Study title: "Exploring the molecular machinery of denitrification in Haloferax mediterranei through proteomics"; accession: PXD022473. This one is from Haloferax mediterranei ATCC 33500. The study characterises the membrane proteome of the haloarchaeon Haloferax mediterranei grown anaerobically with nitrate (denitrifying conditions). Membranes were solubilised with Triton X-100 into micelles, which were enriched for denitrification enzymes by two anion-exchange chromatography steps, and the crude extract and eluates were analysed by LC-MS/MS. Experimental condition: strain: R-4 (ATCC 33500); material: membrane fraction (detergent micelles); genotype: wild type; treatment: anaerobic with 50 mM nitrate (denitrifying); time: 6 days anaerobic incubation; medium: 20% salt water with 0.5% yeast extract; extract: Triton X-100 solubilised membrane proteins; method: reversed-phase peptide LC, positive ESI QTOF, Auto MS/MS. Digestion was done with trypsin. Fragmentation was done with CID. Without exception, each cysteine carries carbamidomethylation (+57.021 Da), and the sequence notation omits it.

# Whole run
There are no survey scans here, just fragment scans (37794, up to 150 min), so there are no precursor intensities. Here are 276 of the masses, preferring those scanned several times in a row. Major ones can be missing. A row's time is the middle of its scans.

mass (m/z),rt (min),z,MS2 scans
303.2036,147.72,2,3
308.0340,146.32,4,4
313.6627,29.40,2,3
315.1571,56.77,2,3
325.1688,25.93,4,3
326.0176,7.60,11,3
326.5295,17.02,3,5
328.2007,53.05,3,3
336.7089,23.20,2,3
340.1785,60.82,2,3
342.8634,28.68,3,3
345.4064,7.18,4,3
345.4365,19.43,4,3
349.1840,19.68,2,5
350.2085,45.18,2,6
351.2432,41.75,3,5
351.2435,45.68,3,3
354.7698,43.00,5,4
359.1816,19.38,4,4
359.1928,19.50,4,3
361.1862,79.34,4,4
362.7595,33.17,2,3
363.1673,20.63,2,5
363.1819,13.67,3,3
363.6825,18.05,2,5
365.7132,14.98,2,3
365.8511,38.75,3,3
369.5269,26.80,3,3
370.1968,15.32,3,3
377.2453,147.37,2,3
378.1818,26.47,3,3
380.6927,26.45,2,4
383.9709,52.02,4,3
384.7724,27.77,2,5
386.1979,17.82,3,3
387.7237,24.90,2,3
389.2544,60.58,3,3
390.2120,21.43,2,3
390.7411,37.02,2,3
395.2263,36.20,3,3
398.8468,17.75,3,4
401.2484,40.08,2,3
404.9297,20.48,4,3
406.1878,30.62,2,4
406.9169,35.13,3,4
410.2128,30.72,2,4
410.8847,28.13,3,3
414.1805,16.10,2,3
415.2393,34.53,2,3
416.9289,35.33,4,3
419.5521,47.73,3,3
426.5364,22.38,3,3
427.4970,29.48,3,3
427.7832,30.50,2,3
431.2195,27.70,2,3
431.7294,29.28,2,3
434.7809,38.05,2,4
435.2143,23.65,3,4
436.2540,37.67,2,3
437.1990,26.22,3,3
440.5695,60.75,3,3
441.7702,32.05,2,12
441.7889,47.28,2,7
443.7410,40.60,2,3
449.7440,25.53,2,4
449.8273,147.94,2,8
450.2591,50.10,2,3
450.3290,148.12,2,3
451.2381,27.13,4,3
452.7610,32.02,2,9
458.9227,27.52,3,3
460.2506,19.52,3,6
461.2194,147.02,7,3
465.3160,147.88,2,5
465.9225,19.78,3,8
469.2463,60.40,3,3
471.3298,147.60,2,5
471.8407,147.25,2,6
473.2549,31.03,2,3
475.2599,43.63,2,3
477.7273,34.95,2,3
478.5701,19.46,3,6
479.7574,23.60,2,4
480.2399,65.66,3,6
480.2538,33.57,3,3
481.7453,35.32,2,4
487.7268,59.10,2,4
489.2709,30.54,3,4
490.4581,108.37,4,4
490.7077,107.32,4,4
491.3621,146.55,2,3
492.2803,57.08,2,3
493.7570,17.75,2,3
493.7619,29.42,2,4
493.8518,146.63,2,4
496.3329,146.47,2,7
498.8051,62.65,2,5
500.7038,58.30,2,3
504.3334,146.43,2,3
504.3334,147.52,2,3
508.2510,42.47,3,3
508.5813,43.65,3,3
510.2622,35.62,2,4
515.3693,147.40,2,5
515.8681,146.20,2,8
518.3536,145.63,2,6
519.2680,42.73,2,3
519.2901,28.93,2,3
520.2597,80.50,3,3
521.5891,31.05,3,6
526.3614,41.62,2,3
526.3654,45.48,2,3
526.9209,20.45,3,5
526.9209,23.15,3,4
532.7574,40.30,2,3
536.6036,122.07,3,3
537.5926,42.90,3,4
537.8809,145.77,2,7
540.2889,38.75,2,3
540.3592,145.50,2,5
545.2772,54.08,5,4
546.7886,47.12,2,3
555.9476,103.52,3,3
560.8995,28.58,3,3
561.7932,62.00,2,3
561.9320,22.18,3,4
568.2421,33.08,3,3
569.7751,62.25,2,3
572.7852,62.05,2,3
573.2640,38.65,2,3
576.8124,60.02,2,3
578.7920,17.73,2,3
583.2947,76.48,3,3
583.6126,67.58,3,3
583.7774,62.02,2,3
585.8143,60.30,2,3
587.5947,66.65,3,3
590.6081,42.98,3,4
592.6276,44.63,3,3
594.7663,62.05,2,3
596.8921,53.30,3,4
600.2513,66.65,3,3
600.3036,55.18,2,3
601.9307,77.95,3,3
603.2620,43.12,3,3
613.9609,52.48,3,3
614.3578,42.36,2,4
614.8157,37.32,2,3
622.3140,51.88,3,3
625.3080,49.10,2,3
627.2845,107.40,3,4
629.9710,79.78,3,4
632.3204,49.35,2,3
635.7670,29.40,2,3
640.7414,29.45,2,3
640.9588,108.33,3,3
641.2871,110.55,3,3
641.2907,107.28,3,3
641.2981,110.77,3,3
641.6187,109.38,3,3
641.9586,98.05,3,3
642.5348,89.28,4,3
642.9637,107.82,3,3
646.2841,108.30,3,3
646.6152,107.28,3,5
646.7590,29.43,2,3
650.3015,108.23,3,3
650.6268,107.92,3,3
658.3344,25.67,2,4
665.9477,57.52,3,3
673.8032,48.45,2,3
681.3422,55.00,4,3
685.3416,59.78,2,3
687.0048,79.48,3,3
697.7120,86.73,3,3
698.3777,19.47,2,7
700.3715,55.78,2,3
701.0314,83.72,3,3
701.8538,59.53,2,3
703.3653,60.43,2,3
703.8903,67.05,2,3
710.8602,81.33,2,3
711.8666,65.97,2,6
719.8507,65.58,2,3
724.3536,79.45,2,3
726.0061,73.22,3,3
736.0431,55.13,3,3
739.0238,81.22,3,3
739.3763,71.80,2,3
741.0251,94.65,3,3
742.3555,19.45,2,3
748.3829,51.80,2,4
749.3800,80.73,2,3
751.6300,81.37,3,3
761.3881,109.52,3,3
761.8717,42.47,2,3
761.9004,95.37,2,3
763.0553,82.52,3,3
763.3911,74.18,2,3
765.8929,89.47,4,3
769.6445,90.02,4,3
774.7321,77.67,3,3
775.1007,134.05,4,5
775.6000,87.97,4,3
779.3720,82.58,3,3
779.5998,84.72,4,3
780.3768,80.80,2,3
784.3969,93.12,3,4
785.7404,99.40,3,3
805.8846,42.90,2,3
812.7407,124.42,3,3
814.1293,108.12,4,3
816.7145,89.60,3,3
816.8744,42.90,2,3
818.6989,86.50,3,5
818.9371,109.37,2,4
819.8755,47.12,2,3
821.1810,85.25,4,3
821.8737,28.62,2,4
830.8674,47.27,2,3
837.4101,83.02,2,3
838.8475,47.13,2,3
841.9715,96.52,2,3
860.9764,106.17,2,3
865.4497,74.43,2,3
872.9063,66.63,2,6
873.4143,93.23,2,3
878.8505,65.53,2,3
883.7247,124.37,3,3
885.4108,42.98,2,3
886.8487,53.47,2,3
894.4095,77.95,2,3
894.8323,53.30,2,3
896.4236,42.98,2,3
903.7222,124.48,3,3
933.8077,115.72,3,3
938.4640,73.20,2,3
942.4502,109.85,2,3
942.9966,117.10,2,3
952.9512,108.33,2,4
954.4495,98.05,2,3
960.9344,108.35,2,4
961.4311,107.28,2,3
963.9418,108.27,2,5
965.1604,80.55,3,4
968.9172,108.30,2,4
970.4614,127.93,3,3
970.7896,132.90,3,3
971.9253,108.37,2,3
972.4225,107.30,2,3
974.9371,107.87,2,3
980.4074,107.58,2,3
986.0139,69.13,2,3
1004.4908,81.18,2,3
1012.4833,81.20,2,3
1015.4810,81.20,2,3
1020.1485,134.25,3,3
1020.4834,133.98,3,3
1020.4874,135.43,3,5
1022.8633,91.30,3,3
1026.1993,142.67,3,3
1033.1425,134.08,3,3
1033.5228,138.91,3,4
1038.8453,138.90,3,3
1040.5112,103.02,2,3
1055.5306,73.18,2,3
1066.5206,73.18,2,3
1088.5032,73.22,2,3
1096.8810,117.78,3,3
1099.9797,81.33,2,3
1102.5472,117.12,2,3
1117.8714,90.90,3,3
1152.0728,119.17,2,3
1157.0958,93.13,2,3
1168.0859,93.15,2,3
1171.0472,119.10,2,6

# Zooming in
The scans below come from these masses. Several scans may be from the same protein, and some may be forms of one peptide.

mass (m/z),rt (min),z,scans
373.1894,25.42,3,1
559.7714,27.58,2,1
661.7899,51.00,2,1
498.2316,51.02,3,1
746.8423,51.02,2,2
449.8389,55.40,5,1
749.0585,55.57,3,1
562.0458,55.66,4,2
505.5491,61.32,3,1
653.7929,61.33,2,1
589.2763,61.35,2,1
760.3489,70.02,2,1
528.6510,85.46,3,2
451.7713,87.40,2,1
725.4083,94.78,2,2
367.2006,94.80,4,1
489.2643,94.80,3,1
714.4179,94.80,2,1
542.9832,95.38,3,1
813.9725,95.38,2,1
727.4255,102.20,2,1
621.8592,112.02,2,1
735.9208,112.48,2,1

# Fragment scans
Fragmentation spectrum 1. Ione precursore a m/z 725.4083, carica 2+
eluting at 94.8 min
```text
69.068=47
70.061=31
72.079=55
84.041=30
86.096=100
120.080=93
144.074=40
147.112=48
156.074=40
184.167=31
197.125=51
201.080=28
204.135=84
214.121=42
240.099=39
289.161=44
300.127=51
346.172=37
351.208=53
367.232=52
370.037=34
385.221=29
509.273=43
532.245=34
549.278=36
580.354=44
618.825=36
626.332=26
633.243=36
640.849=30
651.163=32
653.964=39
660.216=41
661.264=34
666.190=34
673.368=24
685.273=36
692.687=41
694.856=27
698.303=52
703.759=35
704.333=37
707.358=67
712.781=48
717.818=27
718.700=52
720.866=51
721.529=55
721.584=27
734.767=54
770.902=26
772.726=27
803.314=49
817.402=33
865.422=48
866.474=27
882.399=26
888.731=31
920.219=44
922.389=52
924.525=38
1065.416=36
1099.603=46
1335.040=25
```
Ranking: no reliable match

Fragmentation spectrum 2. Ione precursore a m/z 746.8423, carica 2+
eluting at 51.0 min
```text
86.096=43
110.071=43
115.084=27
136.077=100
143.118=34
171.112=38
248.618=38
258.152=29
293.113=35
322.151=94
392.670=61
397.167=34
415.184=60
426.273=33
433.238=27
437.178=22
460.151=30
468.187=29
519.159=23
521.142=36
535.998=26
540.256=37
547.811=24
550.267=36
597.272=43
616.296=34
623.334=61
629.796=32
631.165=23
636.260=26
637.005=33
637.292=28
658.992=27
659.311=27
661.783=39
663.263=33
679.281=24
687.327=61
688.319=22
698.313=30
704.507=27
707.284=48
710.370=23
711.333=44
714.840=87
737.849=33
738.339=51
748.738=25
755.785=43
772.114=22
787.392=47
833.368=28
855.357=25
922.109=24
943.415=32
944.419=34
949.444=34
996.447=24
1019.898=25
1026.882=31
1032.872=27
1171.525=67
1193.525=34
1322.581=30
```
Ranking: {"GIEDEYVHLDM(+15.99)R": 0.99}
Protein: succinate dehydrogenase (sdhA, I3R8D5)
Labelled peaks: 86.096 (imm(L/I)), 110.071 (imm(H)), 136.077 (imm(Y)), 143.118 (a2), 171.112 (b2), 293.113 (internal EY), 322.151 (y2), 397.167 (b4-H2O), 415.184 (b4), 437.178 (y3), 550.267 (y4), 597.272 (y9 2+), 661.783 (y10 2+), 687.327 (y5), 707.284 (b6), 714.840 (precursor-CH4SO 2+), 737.849 (precursor-H2O 2+), 738.339 (precursor-NH3 2+), 943.415 (b8), 944.419 (b8 iso1), 949.444 (y7), 1171.525 (b10), 1193.525 (y9), 1322.581 (y10)

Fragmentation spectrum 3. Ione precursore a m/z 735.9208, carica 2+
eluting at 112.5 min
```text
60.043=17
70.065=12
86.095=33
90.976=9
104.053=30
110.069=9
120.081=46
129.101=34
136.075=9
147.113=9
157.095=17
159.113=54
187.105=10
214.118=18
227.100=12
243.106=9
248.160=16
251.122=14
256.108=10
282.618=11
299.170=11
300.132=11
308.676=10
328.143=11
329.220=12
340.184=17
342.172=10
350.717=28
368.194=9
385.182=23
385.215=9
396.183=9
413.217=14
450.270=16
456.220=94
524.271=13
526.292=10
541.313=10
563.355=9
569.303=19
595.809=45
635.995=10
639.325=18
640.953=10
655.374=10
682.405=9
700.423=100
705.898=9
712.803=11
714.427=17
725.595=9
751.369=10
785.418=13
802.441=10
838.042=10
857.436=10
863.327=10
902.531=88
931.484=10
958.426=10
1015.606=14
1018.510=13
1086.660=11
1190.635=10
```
Ranking: {"(+43.01)-LGGNALPELIVFGK": 0.90}
Protein: succinate dehydrogenase (sdhA, I3R8D5)
Labelled peaks: 70.065 (imm(P)), 86.095 (imm(L/I)), 120.081 (imm(F)), 129.101 (a1), 147.113 (y1), 157.095 (b1), 187.105 (y2-NH3), 214.118 (b2), 243.106 (internal GNA), 299.170 (internal NAL), 300.132 (internal GGNA), 340.184 (internal LPE), 385.182 (b4), 450.270 (y4), 456.220 (b5), 563.355 (y5), 569.303 (b6), 902.531 (y8), 1015.606 (y9), 1086.660 (y10)

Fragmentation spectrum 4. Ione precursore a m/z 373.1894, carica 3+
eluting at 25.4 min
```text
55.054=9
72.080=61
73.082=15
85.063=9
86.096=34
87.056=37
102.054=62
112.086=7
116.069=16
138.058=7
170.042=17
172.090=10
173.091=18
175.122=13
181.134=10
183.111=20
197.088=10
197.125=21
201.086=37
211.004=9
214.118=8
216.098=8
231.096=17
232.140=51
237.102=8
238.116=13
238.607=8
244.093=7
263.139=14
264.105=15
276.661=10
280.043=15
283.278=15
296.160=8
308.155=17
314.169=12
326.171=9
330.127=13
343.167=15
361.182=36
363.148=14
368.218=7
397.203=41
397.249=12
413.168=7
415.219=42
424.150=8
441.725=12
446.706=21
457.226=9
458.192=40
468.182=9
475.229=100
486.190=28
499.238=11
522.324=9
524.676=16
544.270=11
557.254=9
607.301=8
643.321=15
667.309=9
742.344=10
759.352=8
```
Ranking: {"AELTEVNEGR": 0.99}
Protein: succinate dehydrogenase (sdhA, I3R8D5)
Labelled peaks: 72.080 (imm(V)), 86.096 (imm(L/I)), 87.056 (imm(N)), 102.054 (imm(E)), 112.086 (imm(R-NH3)), 172.090 (y3-H2O 2+), 173.091 (a2), 175.122 (y1), 201.086 (b2), 214.118 (internal VN), 216.098 (internal NE-CO), 231.096 (internal TE), 232.140 (y2), 238.116 (y4 2+), 244.093 (internal NE), 296.160 (b3-H2O), 314.169 (b3), 343.167 (y3-H2O), 361.182 (y3), 397.203 (b4-H2O), 415.219 (b4), 458.192 (y4-NH3), 475.229 (y4), 544.270 (b5), 643.321 (b6)

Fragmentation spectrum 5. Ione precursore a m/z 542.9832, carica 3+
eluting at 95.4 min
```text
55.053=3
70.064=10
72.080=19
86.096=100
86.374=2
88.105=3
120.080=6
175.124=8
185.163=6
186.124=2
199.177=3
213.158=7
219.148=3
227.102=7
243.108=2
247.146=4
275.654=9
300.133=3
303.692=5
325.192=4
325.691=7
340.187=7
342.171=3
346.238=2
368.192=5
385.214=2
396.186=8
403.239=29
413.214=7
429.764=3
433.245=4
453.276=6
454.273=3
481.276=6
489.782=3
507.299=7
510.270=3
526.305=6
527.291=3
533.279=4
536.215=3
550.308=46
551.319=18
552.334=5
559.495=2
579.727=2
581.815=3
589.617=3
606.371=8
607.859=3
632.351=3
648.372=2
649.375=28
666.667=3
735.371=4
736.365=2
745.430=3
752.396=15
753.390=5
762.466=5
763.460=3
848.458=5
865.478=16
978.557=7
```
Ranking: {"LGGNALPELIVFGK(+43.01)R": 0.90}
Protein: succinate dehydrogenase (sdhA, I3R8D5)
Labelled peaks: 70.064 (imm(P)), 72.080 (imm(V)), 86.096 (imm(L/I)), 120.080 (imm(F)), 185.163 (internal IV-CO), 213.158 (internal IV), 227.102 (internal PE), 243.108 (internal GNA), 275.654 (y4 2+), 325.192 (y5 2+), 340.187 (internal LPE), 342.171 (b4), 396.186 (b5-NH3), 403.239 (y3), 413.214 (b5), 429.764 (y7-NH3 2+), 526.305 (b6), 533.279 (y4-NH3), 550.308 (y4), 551.319 (y9 2+), 552.334 (internal PELIV), 607.859 (y10 2+), 632.351 (y5-NH3), 649.375 (y5), 735.371 (b8-NH3), 745.430 (y6-NH3), 752.396 (b8), 762.466 (y6), 848.458 (b9-NH3), 865.478 (b9), 978.557 (b10)

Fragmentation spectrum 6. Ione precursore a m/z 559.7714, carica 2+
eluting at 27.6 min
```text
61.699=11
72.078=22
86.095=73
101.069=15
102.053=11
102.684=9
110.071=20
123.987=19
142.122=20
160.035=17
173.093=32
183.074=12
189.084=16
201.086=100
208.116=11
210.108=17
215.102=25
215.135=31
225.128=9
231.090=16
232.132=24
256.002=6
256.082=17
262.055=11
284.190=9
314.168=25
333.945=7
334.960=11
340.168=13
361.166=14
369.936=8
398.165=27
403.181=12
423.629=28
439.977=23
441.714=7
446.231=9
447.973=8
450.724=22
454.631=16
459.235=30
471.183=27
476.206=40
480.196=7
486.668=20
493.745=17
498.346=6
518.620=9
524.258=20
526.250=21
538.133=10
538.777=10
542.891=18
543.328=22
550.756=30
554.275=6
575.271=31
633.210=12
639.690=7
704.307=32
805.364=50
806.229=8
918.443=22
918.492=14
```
Compared with scan 4, this peptide measures about 0.98 Da heavier. Shared peaks include scan 4's b2 and b3. Moved by the same mass: scan 4's y4 to 476.206.
Ranking: {"AELTEVN(+0.98)EGR": 0.90}
Protein: succinate dehydrogenase (sdhA, I3R8D5)
Labelled peaks: 72.078 (imm(V)), 86.095 (imm(L/I)), 102.053 (imm(E)), 173.093 (a2), 183.074 (b2-H2O), 201.086 (b2), 215.102 (internal VN(+0.98)), 215.135 (internal LT), 314.168 (b3), 403.181 (y7 2+), 450.724 (y8-H2O 2+), 476.206 (y4), 524.258 (y9 2+), 526.250 (b5-H2O), 550.756 (precursor-H2O 2+), 575.271 (y5), 704.307 (y6), 805.364 (y7), 918.443 (y8)

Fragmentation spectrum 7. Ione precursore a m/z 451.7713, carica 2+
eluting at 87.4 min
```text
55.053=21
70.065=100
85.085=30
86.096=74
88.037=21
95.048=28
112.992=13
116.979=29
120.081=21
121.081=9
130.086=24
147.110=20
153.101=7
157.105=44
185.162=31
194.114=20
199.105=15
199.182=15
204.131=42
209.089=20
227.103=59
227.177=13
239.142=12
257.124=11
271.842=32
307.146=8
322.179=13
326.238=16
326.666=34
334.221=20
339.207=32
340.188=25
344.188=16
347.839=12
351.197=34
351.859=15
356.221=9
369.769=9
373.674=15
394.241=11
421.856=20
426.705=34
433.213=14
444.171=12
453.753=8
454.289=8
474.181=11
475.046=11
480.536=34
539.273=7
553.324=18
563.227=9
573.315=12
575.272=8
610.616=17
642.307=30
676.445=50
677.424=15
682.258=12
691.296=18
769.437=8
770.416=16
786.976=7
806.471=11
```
Ranking: {"PELIVFGK": 0.95}
Protein: succinate dehydrogenase (sdhA, I3R8D5)
Labelled peaks: 70.065 (imm(P)), 86.096 (imm(L/I)), 120.081 (imm(F)), 130.086 (y1-NH3), 147.110 (y1), 199.105 (a2), 204.131 (y2), 209.089 (b2-H2O), 227.103 (b2), 322.179 (b3-H2O), 340.188 (b3), 351.197 (y3), 394.241 (y7-H2O 2+), 676.445 (y6)

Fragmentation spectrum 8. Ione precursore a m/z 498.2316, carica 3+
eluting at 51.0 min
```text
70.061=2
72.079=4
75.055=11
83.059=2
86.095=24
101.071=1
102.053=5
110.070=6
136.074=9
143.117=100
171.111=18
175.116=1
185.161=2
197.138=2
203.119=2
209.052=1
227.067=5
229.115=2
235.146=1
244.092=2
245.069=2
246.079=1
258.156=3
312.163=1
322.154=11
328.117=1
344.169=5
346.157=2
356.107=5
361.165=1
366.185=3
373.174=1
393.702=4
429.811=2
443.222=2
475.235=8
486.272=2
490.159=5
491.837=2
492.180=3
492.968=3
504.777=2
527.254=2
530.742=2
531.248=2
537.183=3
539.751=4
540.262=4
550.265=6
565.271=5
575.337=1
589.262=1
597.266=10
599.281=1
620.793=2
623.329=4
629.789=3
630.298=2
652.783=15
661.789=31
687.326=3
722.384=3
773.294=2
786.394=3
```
The same neutral mass as scan 2, at another charge and at about the same time. Recurring here: scan 2's b2, y2, y4, y5, y9 2+ and y10 2+.
Ranking: {"GIEDEYVHLDM(+15.99)R": 0.99}
Protein: succinate dehydrogenase (sdhA, I3R8D5)
Labelled peaks: 72.079 (imm(V)), 86.095 (imm(L/I)), 110.070 (imm(H)), 136.074 (imm(Y)), 143.117 (a2), 171.111 (b2), 175.116 (y1), 258.156 (y2-CH4SO), 322.154 (y2), 344.169 (y5 2+), 393.702 (y6 2+), 475.235 (y7 2+), 530.742 (y8-H2O 2+), 531.248 (y8-NH3 2+), 537.183 (internal EDEY), 539.751 (y8 2+), 550.265 (y4), 565.271 (y9-CH4SO 2+), 597.266 (y9 2+), 623.329 (y5-CH4SO), 629.789 (y10-CH4SO 2+), 652.783 (y10-H2O 2+), 661.789 (y10 2+), 687.326 (y5), 786.394 (y6)

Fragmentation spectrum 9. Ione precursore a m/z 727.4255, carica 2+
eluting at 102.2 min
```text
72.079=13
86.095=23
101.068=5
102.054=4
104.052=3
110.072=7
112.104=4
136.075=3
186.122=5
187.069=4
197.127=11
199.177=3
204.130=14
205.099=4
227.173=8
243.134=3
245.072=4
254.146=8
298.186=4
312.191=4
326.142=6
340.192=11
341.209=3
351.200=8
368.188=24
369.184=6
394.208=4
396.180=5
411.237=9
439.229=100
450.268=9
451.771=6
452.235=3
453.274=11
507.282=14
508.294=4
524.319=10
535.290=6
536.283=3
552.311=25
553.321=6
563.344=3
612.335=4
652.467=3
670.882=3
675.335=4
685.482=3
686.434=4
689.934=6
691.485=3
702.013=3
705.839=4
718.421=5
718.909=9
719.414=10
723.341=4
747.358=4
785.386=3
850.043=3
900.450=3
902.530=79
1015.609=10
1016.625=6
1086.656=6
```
Against scan 3, the neutral mass is about 16.99 Da lighter. Recurring here: that scan's y4, y5, y8, y9 and y10. Moved by the same mass: that scan's b2 to 197.127, b4 to 368.188, b5 to 439.229, b6 to 552.311.
Ranking: {"(+26.02)-LGGNALPELIVFGK": 0.90}
Protein: succinate dehydrogenase (sdhA, I3R8D5)
Labelled peaks: 72.079 (imm(V)), 86.095 (imm(L/I)), 102.054 (imm(E)), 186.122 (y2-H2O), 197.127 (b2), 204.130 (y2), 227.173 (internal LI), 243.134 (internal EL), 254.146 (b3), 351.200 (y3), 368.188 (b4), 439.229 (b5), 450.268 (y4), 451.771 (y8 2+), 524.319 (a6), 535.290 (b6-NH3), 552.311 (b6), 563.344 (y5), 718.421 (precursor-H2O 2+), 718.909 (precursor-NH3 2+), 719.414 (precursor-NH3 2+ iso1), 902.530 (y8), 1015.609 (y9), 1086.656 (y10)

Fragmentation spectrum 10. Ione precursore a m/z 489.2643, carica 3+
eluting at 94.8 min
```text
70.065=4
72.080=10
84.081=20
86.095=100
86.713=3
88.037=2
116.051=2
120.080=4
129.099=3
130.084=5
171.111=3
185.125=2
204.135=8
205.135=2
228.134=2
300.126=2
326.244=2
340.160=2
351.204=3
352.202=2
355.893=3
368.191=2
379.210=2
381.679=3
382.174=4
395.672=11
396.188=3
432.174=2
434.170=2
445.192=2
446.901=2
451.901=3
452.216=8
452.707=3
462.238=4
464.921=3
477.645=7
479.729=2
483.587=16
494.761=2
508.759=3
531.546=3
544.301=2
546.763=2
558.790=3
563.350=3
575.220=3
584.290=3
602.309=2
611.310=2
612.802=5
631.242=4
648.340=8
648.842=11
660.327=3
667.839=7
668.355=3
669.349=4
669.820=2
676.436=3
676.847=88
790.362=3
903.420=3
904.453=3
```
Relative to scan 9, this peptide measures about 11.93 Da heavier. Shared peaks include scan 9's y2, y3 and y5.
Ranking: {"LGGNALPELIVFGK plus a calcium ion in place of two protons (+37.947 Da), site not determined": 0.90}
Protein: succinate dehydrogenase (sdhA, I3R8D5)
Labelled peaks: 70.065 (imm(P)), 72.080 (imm(V)), 84.081 (imm(K-NH3)), 86.095 (imm(L/I)), 120.080 (imm(F)), 130.084 (y1-NH3), 171.111 (b2), 204.135 (y2), 228.134 (b3), 326.244 (internal LIV), 351.204 (y3), 396.188 (b5-NH3), 462.238 (y8-NH3 2+), 483.587 (precursor-NH3 3+), 563.350 (y5), 611.310 (y11-NH3 2+), 648.340 (y12 2+), 648.842 (y12 2+ iso1), 667.839 (y13-H2O 2+), 676.436 (y6), 676.847 (y13 2+), 903.420 (b9)

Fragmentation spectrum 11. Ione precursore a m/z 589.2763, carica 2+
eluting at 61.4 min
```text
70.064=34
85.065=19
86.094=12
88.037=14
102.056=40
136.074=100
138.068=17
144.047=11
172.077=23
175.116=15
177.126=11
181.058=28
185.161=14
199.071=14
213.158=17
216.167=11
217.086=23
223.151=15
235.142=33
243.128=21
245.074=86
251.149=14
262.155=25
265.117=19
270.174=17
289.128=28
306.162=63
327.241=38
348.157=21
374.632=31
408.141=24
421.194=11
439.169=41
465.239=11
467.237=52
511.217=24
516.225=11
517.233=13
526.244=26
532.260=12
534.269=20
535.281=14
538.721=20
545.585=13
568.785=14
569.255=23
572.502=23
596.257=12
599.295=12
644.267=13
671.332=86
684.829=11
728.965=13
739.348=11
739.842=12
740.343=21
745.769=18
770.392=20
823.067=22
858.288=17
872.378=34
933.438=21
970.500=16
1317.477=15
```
Ranking: {"DEYVHLDMR": 0.90}
Protein: succinate dehydrogenase (sdhA, I3R8D5)
Labelled peaks: 86.094 (imm(L/I)), 102.056 (imm(E)), 136.074 (imm(Y)), 175.116 (y1), 217.086 (a2), 245.074 (b2), 289.128 (y2-NH3), 306.162 (y2), 408.141 (b3), 421.194 (y3), 467.237 (y7 2+), 534.269 (y4), 644.267 (b5), 671.332 (y5), 739.348 (b6-H2O), 770.392 (y6), 872.378 (b7)

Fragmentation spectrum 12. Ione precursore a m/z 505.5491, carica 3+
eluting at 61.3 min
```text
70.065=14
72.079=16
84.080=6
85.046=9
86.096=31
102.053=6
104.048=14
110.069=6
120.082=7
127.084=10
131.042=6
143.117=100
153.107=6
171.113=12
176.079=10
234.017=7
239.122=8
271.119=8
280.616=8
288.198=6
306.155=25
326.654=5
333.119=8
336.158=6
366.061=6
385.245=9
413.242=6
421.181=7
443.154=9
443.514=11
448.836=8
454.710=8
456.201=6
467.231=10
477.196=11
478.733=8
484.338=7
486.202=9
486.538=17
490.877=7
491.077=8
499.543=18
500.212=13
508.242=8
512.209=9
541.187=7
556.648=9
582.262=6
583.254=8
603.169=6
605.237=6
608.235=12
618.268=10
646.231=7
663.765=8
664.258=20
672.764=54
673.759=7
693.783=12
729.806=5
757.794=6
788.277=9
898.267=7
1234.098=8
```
Ranking: {"GIEDEYVHLDMR + a calcium ion in place of two protons (+37.947 Da) (site open)": 0.35}
Protein: succinate dehydrogenase (sdhA, I3R8D5), if the peptide is right
Labelled peaks: 72.079 (imm(V)), 86.096 (imm(L/I)), 102.053 (imm(E)), 110.069 (imm(H)), 143.117 (a2), 171.113 (b2), 306.155 (y2), 421.181 (y3), 467.231 (y7 2+), 486.538 (y11 3+), 499.543 (precursor-H2O 3+), 605.237 (b10 2+), 608.235 (y9 2+), 663.765 (y10-H2O 2+), 664.258 (y10-NH3 2+), 672.764 (y10 2+)

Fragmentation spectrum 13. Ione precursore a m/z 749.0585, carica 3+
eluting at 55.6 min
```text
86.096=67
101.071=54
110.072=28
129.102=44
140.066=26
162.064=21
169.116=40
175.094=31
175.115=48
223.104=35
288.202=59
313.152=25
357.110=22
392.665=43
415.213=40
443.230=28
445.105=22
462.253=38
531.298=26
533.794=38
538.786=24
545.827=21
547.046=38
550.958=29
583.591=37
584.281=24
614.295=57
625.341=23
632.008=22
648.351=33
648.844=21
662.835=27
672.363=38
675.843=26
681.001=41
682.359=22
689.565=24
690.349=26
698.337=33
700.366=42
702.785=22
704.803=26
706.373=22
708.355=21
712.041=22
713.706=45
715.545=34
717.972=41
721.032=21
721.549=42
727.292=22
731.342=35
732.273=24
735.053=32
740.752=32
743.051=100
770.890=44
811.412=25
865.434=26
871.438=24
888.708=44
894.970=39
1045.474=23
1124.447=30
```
Ranking: {"ETINHLLEKEDGIQHAEIR": 0.90}
Protein: succinate dehydrogenase (sdhA, I3R8D5)
Labelled peaks: 86.096 (imm(L/I)), 101.071 (imm(Q)), 110.072 (imm(H)), 288.202 (y2), 462.253 (y8 2+), 584.281 (y10 2+), 625.341 (y5), 648.351 (y11 2+), 672.363 (y17 3+), 690.349 (b12 2+), 708.355 (b6), 743.051 (precursor-H2O 3+)

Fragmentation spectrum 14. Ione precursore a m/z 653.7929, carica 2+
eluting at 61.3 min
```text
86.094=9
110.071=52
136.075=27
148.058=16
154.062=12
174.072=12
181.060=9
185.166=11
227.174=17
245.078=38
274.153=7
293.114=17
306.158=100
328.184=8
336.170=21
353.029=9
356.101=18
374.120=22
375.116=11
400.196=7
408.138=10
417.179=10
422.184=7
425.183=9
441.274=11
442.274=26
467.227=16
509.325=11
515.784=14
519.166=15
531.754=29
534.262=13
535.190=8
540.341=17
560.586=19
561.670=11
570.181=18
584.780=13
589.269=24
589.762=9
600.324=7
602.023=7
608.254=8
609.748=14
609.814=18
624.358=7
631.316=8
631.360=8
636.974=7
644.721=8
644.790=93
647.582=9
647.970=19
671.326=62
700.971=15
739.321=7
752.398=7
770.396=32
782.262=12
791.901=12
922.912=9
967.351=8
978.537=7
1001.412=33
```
Compared with scan 11, this peptide measures about 129.03 Da heavier. Recurring here: scan 11's y2, y4, y5, y6 and y7 2+. Moved by the same mass: that scan's b7 to 1001.412 (b8 here).
Ranking: {"EDEYVHLDMR": 0.99}
Protein: succinate dehydrogenase (sdhA, I3R8D5)
Labelled peaks: 86.094 (imm(L/I)), 110.071 (imm(H)), 136.075 (imm(Y)), 245.078 (b2), 293.114 (internal EY), 306.158 (y2), 336.170 (y5 2+), 374.120 (b3), 400.196 (internal YVH), 408.138 (internal DEY), 467.227 (y7 2+), 519.166 (b4-H2O), 531.754 (y8 2+), 534.262 (y4), 589.269 (y9 2+), 644.790 (precursor-H2O 2+), 671.326 (y5), 752.398 (y6-H2O), 770.396 (y6), 1001.412 (b8)

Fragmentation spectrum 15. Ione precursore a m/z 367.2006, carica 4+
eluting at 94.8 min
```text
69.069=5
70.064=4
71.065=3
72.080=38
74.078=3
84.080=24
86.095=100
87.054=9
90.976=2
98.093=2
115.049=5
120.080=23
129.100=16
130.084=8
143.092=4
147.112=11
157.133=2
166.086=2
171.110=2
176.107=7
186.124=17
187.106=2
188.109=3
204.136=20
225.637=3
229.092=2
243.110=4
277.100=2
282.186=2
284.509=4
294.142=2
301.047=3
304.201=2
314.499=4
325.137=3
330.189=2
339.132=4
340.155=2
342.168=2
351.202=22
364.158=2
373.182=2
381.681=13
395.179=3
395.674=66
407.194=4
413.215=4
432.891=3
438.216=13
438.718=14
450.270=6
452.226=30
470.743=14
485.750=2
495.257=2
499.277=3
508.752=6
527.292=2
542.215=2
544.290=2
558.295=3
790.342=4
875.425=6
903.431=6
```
Same neutral mass as scan 10, in a different charge state and at about the same time. Recurring here: that scan's b2, b9, y2 and y3.
Ranking: {"LGGNALPELIVFGK with a calcium ion in place of two protons (+37.947 Da) (unlocalised)": 0.90}
Protein: succinate dehydrogenase (sdhA, I3R8D5)
Labelled peaks: 70.064 (imm(P)), 72.080 (imm(V)), 84.080 (imm(K-NH3)), 86.095 (imm(L/I)), 87.054 (imm(N)), 115.049 (internal GG), 120.080 (imm(F)), 130.084 (y1-NH3), 147.112 (y1), 171.110 (b2), 176.107 (y3 2+), 186.124 (y2-H2O), 187.106 (y2-NH3), 204.136 (y2), 225.637 (y4 2+), 229.092 (internal GGN), 243.110 (internal GNA), 282.186 (y5 2+), 351.202 (y3), 413.215 (b5), 450.270 (y4), 470.743 (y8 2+), 527.292 (y9 2+), 790.342 (b8), 875.425 (a9), 903.431 (b9)

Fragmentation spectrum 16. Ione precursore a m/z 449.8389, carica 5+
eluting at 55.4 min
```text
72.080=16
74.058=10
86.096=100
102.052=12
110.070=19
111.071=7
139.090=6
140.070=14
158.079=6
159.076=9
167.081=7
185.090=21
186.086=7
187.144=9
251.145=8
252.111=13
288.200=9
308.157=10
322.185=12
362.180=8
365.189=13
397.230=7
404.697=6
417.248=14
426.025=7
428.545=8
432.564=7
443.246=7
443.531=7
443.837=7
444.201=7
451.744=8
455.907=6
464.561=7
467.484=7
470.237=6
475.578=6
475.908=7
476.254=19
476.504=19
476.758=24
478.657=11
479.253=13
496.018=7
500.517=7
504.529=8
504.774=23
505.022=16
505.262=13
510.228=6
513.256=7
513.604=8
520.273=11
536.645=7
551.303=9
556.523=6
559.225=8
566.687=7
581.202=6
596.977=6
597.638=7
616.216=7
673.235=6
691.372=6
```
Ranking: {"ETINHLLEKEDGIQHAEIR": 0.60}
Protein: succinate dehydrogenase (sdhA, I3R8D5), if the peptide is right
Labelled peaks: 86.096 (imm(L/I)), 110.070 (imm(H)), 288.200 (y2), 417.248 (y3), 432.564 (y11 3+), 475.578 (y12 3+)

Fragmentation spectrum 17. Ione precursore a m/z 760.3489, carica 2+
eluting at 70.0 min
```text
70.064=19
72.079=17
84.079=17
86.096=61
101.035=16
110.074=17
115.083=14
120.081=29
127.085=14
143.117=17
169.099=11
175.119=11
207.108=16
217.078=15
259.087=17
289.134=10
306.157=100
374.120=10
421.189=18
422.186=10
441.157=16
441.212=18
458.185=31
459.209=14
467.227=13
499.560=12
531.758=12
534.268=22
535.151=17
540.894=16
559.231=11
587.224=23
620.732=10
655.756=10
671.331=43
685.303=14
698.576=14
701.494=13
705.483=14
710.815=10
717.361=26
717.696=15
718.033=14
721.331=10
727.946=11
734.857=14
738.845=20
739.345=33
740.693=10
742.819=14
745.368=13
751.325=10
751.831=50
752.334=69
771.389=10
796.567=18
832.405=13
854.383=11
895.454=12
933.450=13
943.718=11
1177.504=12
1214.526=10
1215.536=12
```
Compared with scan 14, the neutral mass is about 213.11 Da heavier. The peaks in common include scan 14's y2, y4, y5, y7 2+ and y8 2+. Shifted by that mass: scan 14's b2 to 458.185 (b4 here), b3 to 587.224 (b5 here), b8 to 1214.526 (b10 here).
Ranking: {"(+43.01)-GIEDEYVHLDMR": 0.85}
Protein: succinate dehydrogenase (sdhA, I3R8D5)
Labelled peaks: 72.079 (imm(V)), 86.096 (imm(L/I)), 101.035 (b1), 110.074 (imm(H)), 175.119 (y1), 289.134 (y2-NH3), 306.157 (y2), 374.120 (internal EDE), 421.189 (y3), 458.185 (b4), 467.227 (y7 2+), 531.758 (y8 2+), 534.268 (y4), 559.231 (a5), 587.224 (b5), 671.331 (y5), 751.831 (precursor-NH3 2+), 752.334 (precursor-NH3 2+ iso1), 933.450 (y7), 1214.526 (b10), 1215.536 (b10 iso1)

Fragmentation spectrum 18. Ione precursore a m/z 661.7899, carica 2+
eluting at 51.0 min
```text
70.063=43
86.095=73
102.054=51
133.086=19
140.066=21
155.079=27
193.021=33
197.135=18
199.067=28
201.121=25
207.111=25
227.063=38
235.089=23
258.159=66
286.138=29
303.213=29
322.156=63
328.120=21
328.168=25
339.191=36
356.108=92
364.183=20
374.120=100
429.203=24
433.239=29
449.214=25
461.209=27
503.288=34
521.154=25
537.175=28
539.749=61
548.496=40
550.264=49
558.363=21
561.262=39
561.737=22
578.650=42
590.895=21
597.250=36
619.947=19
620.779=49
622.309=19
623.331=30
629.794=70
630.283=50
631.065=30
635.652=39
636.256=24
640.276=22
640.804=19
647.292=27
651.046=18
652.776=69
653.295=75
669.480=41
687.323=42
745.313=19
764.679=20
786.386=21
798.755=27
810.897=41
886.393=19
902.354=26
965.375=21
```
Relative to scan 14, this peptide measures about 15.99 Da heavier. Shared peaks include scan 14's b3. Moved by the same mass, divided by the ion's charge: that scan's y2 to 322.156, y4 to 550.264, y5 to 687.323, y6 to 786.386, y8 2+ to 539.749.
Ranking: {"EDEYVHLDM(+15.99)R": 0.99}
Protein: succinate dehydrogenase (sdhA, I3R8D5)
Labelled peaks: 86.095 (imm(L/I)), 102.054 (a1), 227.063 (b2-H2O), 322.156 (y2), 356.108 (b3-H2O), 374.120 (b3), 537.175 (b4), 539.749 (y8 2+), 550.264 (y4), 636.256 (b5), 652.776 (precursor-H2O 2+), 687.323 (y5), 786.386 (y6), 886.393 (b7)

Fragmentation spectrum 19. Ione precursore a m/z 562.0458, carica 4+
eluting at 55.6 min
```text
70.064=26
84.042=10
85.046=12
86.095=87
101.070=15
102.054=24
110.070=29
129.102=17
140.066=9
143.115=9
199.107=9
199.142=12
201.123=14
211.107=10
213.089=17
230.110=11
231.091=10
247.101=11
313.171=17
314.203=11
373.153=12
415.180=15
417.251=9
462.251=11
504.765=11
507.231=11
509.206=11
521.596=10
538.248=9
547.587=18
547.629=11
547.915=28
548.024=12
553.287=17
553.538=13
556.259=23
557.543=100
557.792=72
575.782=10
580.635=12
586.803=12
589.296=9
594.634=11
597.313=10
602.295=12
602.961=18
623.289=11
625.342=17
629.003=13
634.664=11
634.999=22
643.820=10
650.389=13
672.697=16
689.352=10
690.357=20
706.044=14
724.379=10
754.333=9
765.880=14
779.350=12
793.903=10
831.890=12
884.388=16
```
Same neutral mass as scan 13, at another charge and at about the same time. Recurring here: that scan's b12 2+, y5 and y8 2+.
Ranking: {"ETINHLLEKEDGIQHAEIR": 0.90}
Protein: succinate dehydrogenase (sdhA, I3R8D5)
Labelled peaks: 86.095 (imm(L/I)), 101.070 (imm(Q)), 102.054 (a1), 110.070 (imm(H)), 213.089 (b2-H2O), 313.171 (y5 2+), 415.180 (internal EDGI), 417.251 (y3), 462.251 (y8 2+), 557.543 (precursor-H2O 4+), 557.792 (precursor-NH3 4+), 575.782 (y10-NH3 2+), 625.342 (y5), 634.664 (y16 3+), 634.999 (y16 3+ iso1), 690.357 (b12 2+), 706.044 (y18 3+)

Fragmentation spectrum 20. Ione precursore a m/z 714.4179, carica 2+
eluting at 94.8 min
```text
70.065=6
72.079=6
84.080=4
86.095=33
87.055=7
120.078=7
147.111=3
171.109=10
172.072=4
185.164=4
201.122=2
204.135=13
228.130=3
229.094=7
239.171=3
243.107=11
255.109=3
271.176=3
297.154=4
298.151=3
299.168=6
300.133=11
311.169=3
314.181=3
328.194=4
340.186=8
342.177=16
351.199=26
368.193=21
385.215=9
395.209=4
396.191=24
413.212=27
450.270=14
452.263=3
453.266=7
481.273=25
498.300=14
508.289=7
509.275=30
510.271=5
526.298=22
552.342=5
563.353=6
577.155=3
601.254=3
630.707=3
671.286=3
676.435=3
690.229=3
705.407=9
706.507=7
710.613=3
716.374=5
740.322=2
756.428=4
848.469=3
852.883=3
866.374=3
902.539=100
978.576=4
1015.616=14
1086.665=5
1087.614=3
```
Relative to scan 9, this peptide measures about 26.02 Da lighter. Recurring here: that scan's y2, y3, y4, y5, y8, y9 and y10. Moved by the same mass: scan 9's b3 to 228.130, b4 to 342.177, b5 to 413.212, b6 to 526.298.
Ranking: {"LGGNALPELIVFGK": 0.99}
Protein: succinate dehydrogenase (sdhA, I3R8D5)
Labelled peaks: 70.065 (imm(P)), 72.079 (imm(V)), 84.080 (imm(K-NH3)), 86.095 (imm(L/I)), 87.055 (imm(N)), 147.111 (y1), 172.072 (internal GN), 204.135 (y2), 228.130 (b3), 229.094 (internal GGN), 243.107 (internal GNA), 299.168 (internal NAL), 314.181 (a4), 340.186 (internal LPE), 342.177 (b4), 351.199 (y3), 395.209 (b5-H2O), 396.191 (b5-NH3), 413.212 (b5), 450.270 (y4), 453.266 (internal LPEL), 498.300 (a6), 508.289 (b6-H2O), 509.275 (b6-NH3), 526.298 (b6), 552.342 (internal PELIV), 563.353 (y5), 676.435 (y6), 705.407 (precursor-H2O 2+), 902.539 (y8), 978.576 (b10), 1015.616 (y9), 1086.665 (y10)

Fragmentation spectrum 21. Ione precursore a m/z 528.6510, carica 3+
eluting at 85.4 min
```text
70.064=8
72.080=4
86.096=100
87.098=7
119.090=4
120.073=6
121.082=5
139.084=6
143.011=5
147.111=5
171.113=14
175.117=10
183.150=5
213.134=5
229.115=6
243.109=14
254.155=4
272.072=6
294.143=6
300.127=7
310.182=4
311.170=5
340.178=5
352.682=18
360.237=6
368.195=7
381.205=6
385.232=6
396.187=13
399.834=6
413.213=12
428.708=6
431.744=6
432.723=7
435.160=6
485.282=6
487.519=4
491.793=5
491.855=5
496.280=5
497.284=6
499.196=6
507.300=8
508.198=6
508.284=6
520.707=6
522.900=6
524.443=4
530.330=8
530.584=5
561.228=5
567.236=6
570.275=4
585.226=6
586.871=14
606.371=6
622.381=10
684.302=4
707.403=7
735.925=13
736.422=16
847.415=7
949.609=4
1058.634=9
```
Compared with scan 5, the neutral mass is about 43.00 Da lighter. The peaks in common include scan 5's b5. Shifted by that mass, divided by the ion's charge: scan 5's y3 to 360.237, y4 to 507.300, y4 2+ to 254.155, y5 to 606.371.
Ranking: {"LGGNALPELIVFGKR": 0.99}
Protein: succinate dehydrogenase (sdhA, I3R8D5)
Labelled peaks: 70.064 (imm(P)), 72.080 (imm(V)), 86.096 (imm(L/I)), 87.098 (imm(L/I) iso1), 171.113 (b2), 175.117 (y1), 243.109 (internal GNA), 254.155 (y4 2+), 360.237 (y3), 396.187 (b5-NH3), 413.213 (b5), 507.300 (y4), 508.284 (b6-H2O), 606.371 (y5), 707.403 (y13 2+), 735.925 (y14 2+), 736.422 (y14 2+ iso1), 1058.634 (y9)

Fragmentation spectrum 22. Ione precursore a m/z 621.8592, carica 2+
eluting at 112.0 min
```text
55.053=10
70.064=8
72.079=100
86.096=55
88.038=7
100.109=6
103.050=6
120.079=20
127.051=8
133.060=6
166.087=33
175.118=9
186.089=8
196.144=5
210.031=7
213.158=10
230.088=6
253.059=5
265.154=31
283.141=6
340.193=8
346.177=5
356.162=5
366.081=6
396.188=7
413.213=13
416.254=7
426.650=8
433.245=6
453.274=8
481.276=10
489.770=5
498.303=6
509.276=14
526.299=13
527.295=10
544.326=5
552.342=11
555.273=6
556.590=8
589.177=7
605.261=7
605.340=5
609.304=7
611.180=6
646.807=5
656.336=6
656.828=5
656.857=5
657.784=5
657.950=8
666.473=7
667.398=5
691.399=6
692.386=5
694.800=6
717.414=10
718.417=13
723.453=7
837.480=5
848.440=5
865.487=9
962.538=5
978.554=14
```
Against scan 20, the neutral mass is about 185.12 Da lighter. The peaks in common include that scan's b5, b6 and b10. Shifted by that mass: that scan's y3 to 166.087 (y1 here), y4 to 265.154 (y2 here), y8 to 717.414 (y6 here).
Ranking: {"LGGNALPELIVF": 0.75}
Protein: succinate dehydrogenase (sdhA, I3R8D5), if the peptide is right
Labelled peaks: 70.064 (imm(P)), 72.079 (imm(V)), 86.096 (imm(L/I)), 120.079 (imm(F)), 166.087 (y1), 213.158 (internal IV), 265.154 (y2), 396.188 (b5-NH3), 413.213 (b5), 498.303 (a6), 509.276 (b6-NH3), 526.299 (b6), 605.340 (b7-H2O), 717.414 (y6), 837.480 (a9), 848.440 (b9-NH3), 865.487 (b9), 978.554 (b10)

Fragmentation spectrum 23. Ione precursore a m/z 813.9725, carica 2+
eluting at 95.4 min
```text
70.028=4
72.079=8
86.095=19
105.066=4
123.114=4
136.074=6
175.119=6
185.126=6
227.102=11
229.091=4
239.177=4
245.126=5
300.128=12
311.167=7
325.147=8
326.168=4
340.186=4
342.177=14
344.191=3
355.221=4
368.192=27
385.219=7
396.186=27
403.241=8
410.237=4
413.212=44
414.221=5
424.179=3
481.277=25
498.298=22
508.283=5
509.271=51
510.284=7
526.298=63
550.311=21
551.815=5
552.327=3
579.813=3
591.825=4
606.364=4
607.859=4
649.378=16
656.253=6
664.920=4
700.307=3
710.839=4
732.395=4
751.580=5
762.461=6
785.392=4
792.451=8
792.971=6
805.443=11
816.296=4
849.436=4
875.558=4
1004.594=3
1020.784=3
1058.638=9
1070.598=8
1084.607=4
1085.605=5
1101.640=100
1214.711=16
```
Same neutral mass as scan 5, at another charge and at about the same time. Shared peaks include that scan's b4, b5, b6, y3, y4, y5, y6 and y10 2+.
Ranking: {"LGGNALPELIVFGK(+43.01)R": 0.90}
Protein: succinate dehydrogenase (sdhA, I3R8D5)
Labelled peaks: 72.079 (imm(V)), 86.095 (imm(L/I)), 175.119 (y1), 227.102 (internal PE), 229.091 (internal GGN), 300.128 (internal GGNA), 325.147 (b4-NH3), 340.186 (internal LPE), 342.177 (b4), 385.219 (a5), 396.186 (b5-NH3), 403.241 (y3), 413.212 (b5), 508.283 (b6-H2O), 509.271 (b6-NH3), 526.298 (b6), 550.311 (y4), 607.859 (y10 2+), 649.378 (y5), 762.461 (y6), 875.558 (y7), 1004.594 (y8), 1084.607 (y9-NH3), 1101.640 (y9), 1214.711 (y10)

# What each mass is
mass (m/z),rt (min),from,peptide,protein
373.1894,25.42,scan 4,AELTEVNEGR,sdhA
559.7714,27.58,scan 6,AELTEVN(+0.98)EGR,sdhA
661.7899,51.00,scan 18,EDEYVHLDM(+15.99)R,sdhA
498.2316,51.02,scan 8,GIEDEYVHLDM(+15.99)R,sdhA
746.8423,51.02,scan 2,GIEDEYVHLDM(+15.99)R,sdhA
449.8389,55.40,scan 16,ETINHLLEKEDGIQHAEIR (uncertain),"sdhA, if the peptide is right"
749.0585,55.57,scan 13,ETINHLLEKEDGIQHAEIR,sdhA
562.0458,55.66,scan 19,ETINHLLEKEDGIQHAEIR,sdhA
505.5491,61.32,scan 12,"GIEDEYVHLDMR plus a calcium ion in place of two protons (+37.947 Da), site not determined (only a guess)","sdhA, if the peptide is right"
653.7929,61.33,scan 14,EDEYVHLDMR,sdhA
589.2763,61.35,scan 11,DEYVHLDMR,sdhA
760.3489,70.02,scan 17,(+43.01)-GIEDEYVHLDMR,sdhA
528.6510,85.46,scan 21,LGGNALPELIVFGKR,sdhA
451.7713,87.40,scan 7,PELIVFGK,sdhA
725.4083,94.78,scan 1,unknown,-
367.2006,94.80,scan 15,"LGGNALPELIVFGK and a calcium ion in place of two protons (+37.947 Da), position not fixed by the fragments",sdhA
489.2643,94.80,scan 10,"LGGNALPELIVFGK and a calcium ion in place of two protons (+37.947 Da), position not fixed by the fragments",sdhA
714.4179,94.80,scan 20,LGGNALPELIVFGK,sdhA
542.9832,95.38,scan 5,LGGNALPELIVFGK(+43.01)R,sdhA
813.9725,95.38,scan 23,LGGNALPELIVFGK(+43.01)R,sdhA
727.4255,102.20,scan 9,(+26.02)-LGGNALPELIVFGK,sdhA
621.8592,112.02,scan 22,LGGNALPELIVF (uncertain),"sdhA, if the peptide is right"
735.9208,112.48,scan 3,(+43.01)-LGGNALPELIVFGK,sdhA

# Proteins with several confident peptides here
- Scans 2, 3, 4, 5, 6, 7, 8, 9, 10, 11, 13, 14, 15, 17, 18, 19, 20, 21 and 23: 8 peptides of succinate dehydrogenase (sdhA, I3R8D5). These scans cover residues 287-308, 382-396 and 468-486 of its 615 residues. Scans 12, 16 and 22 may belong here too.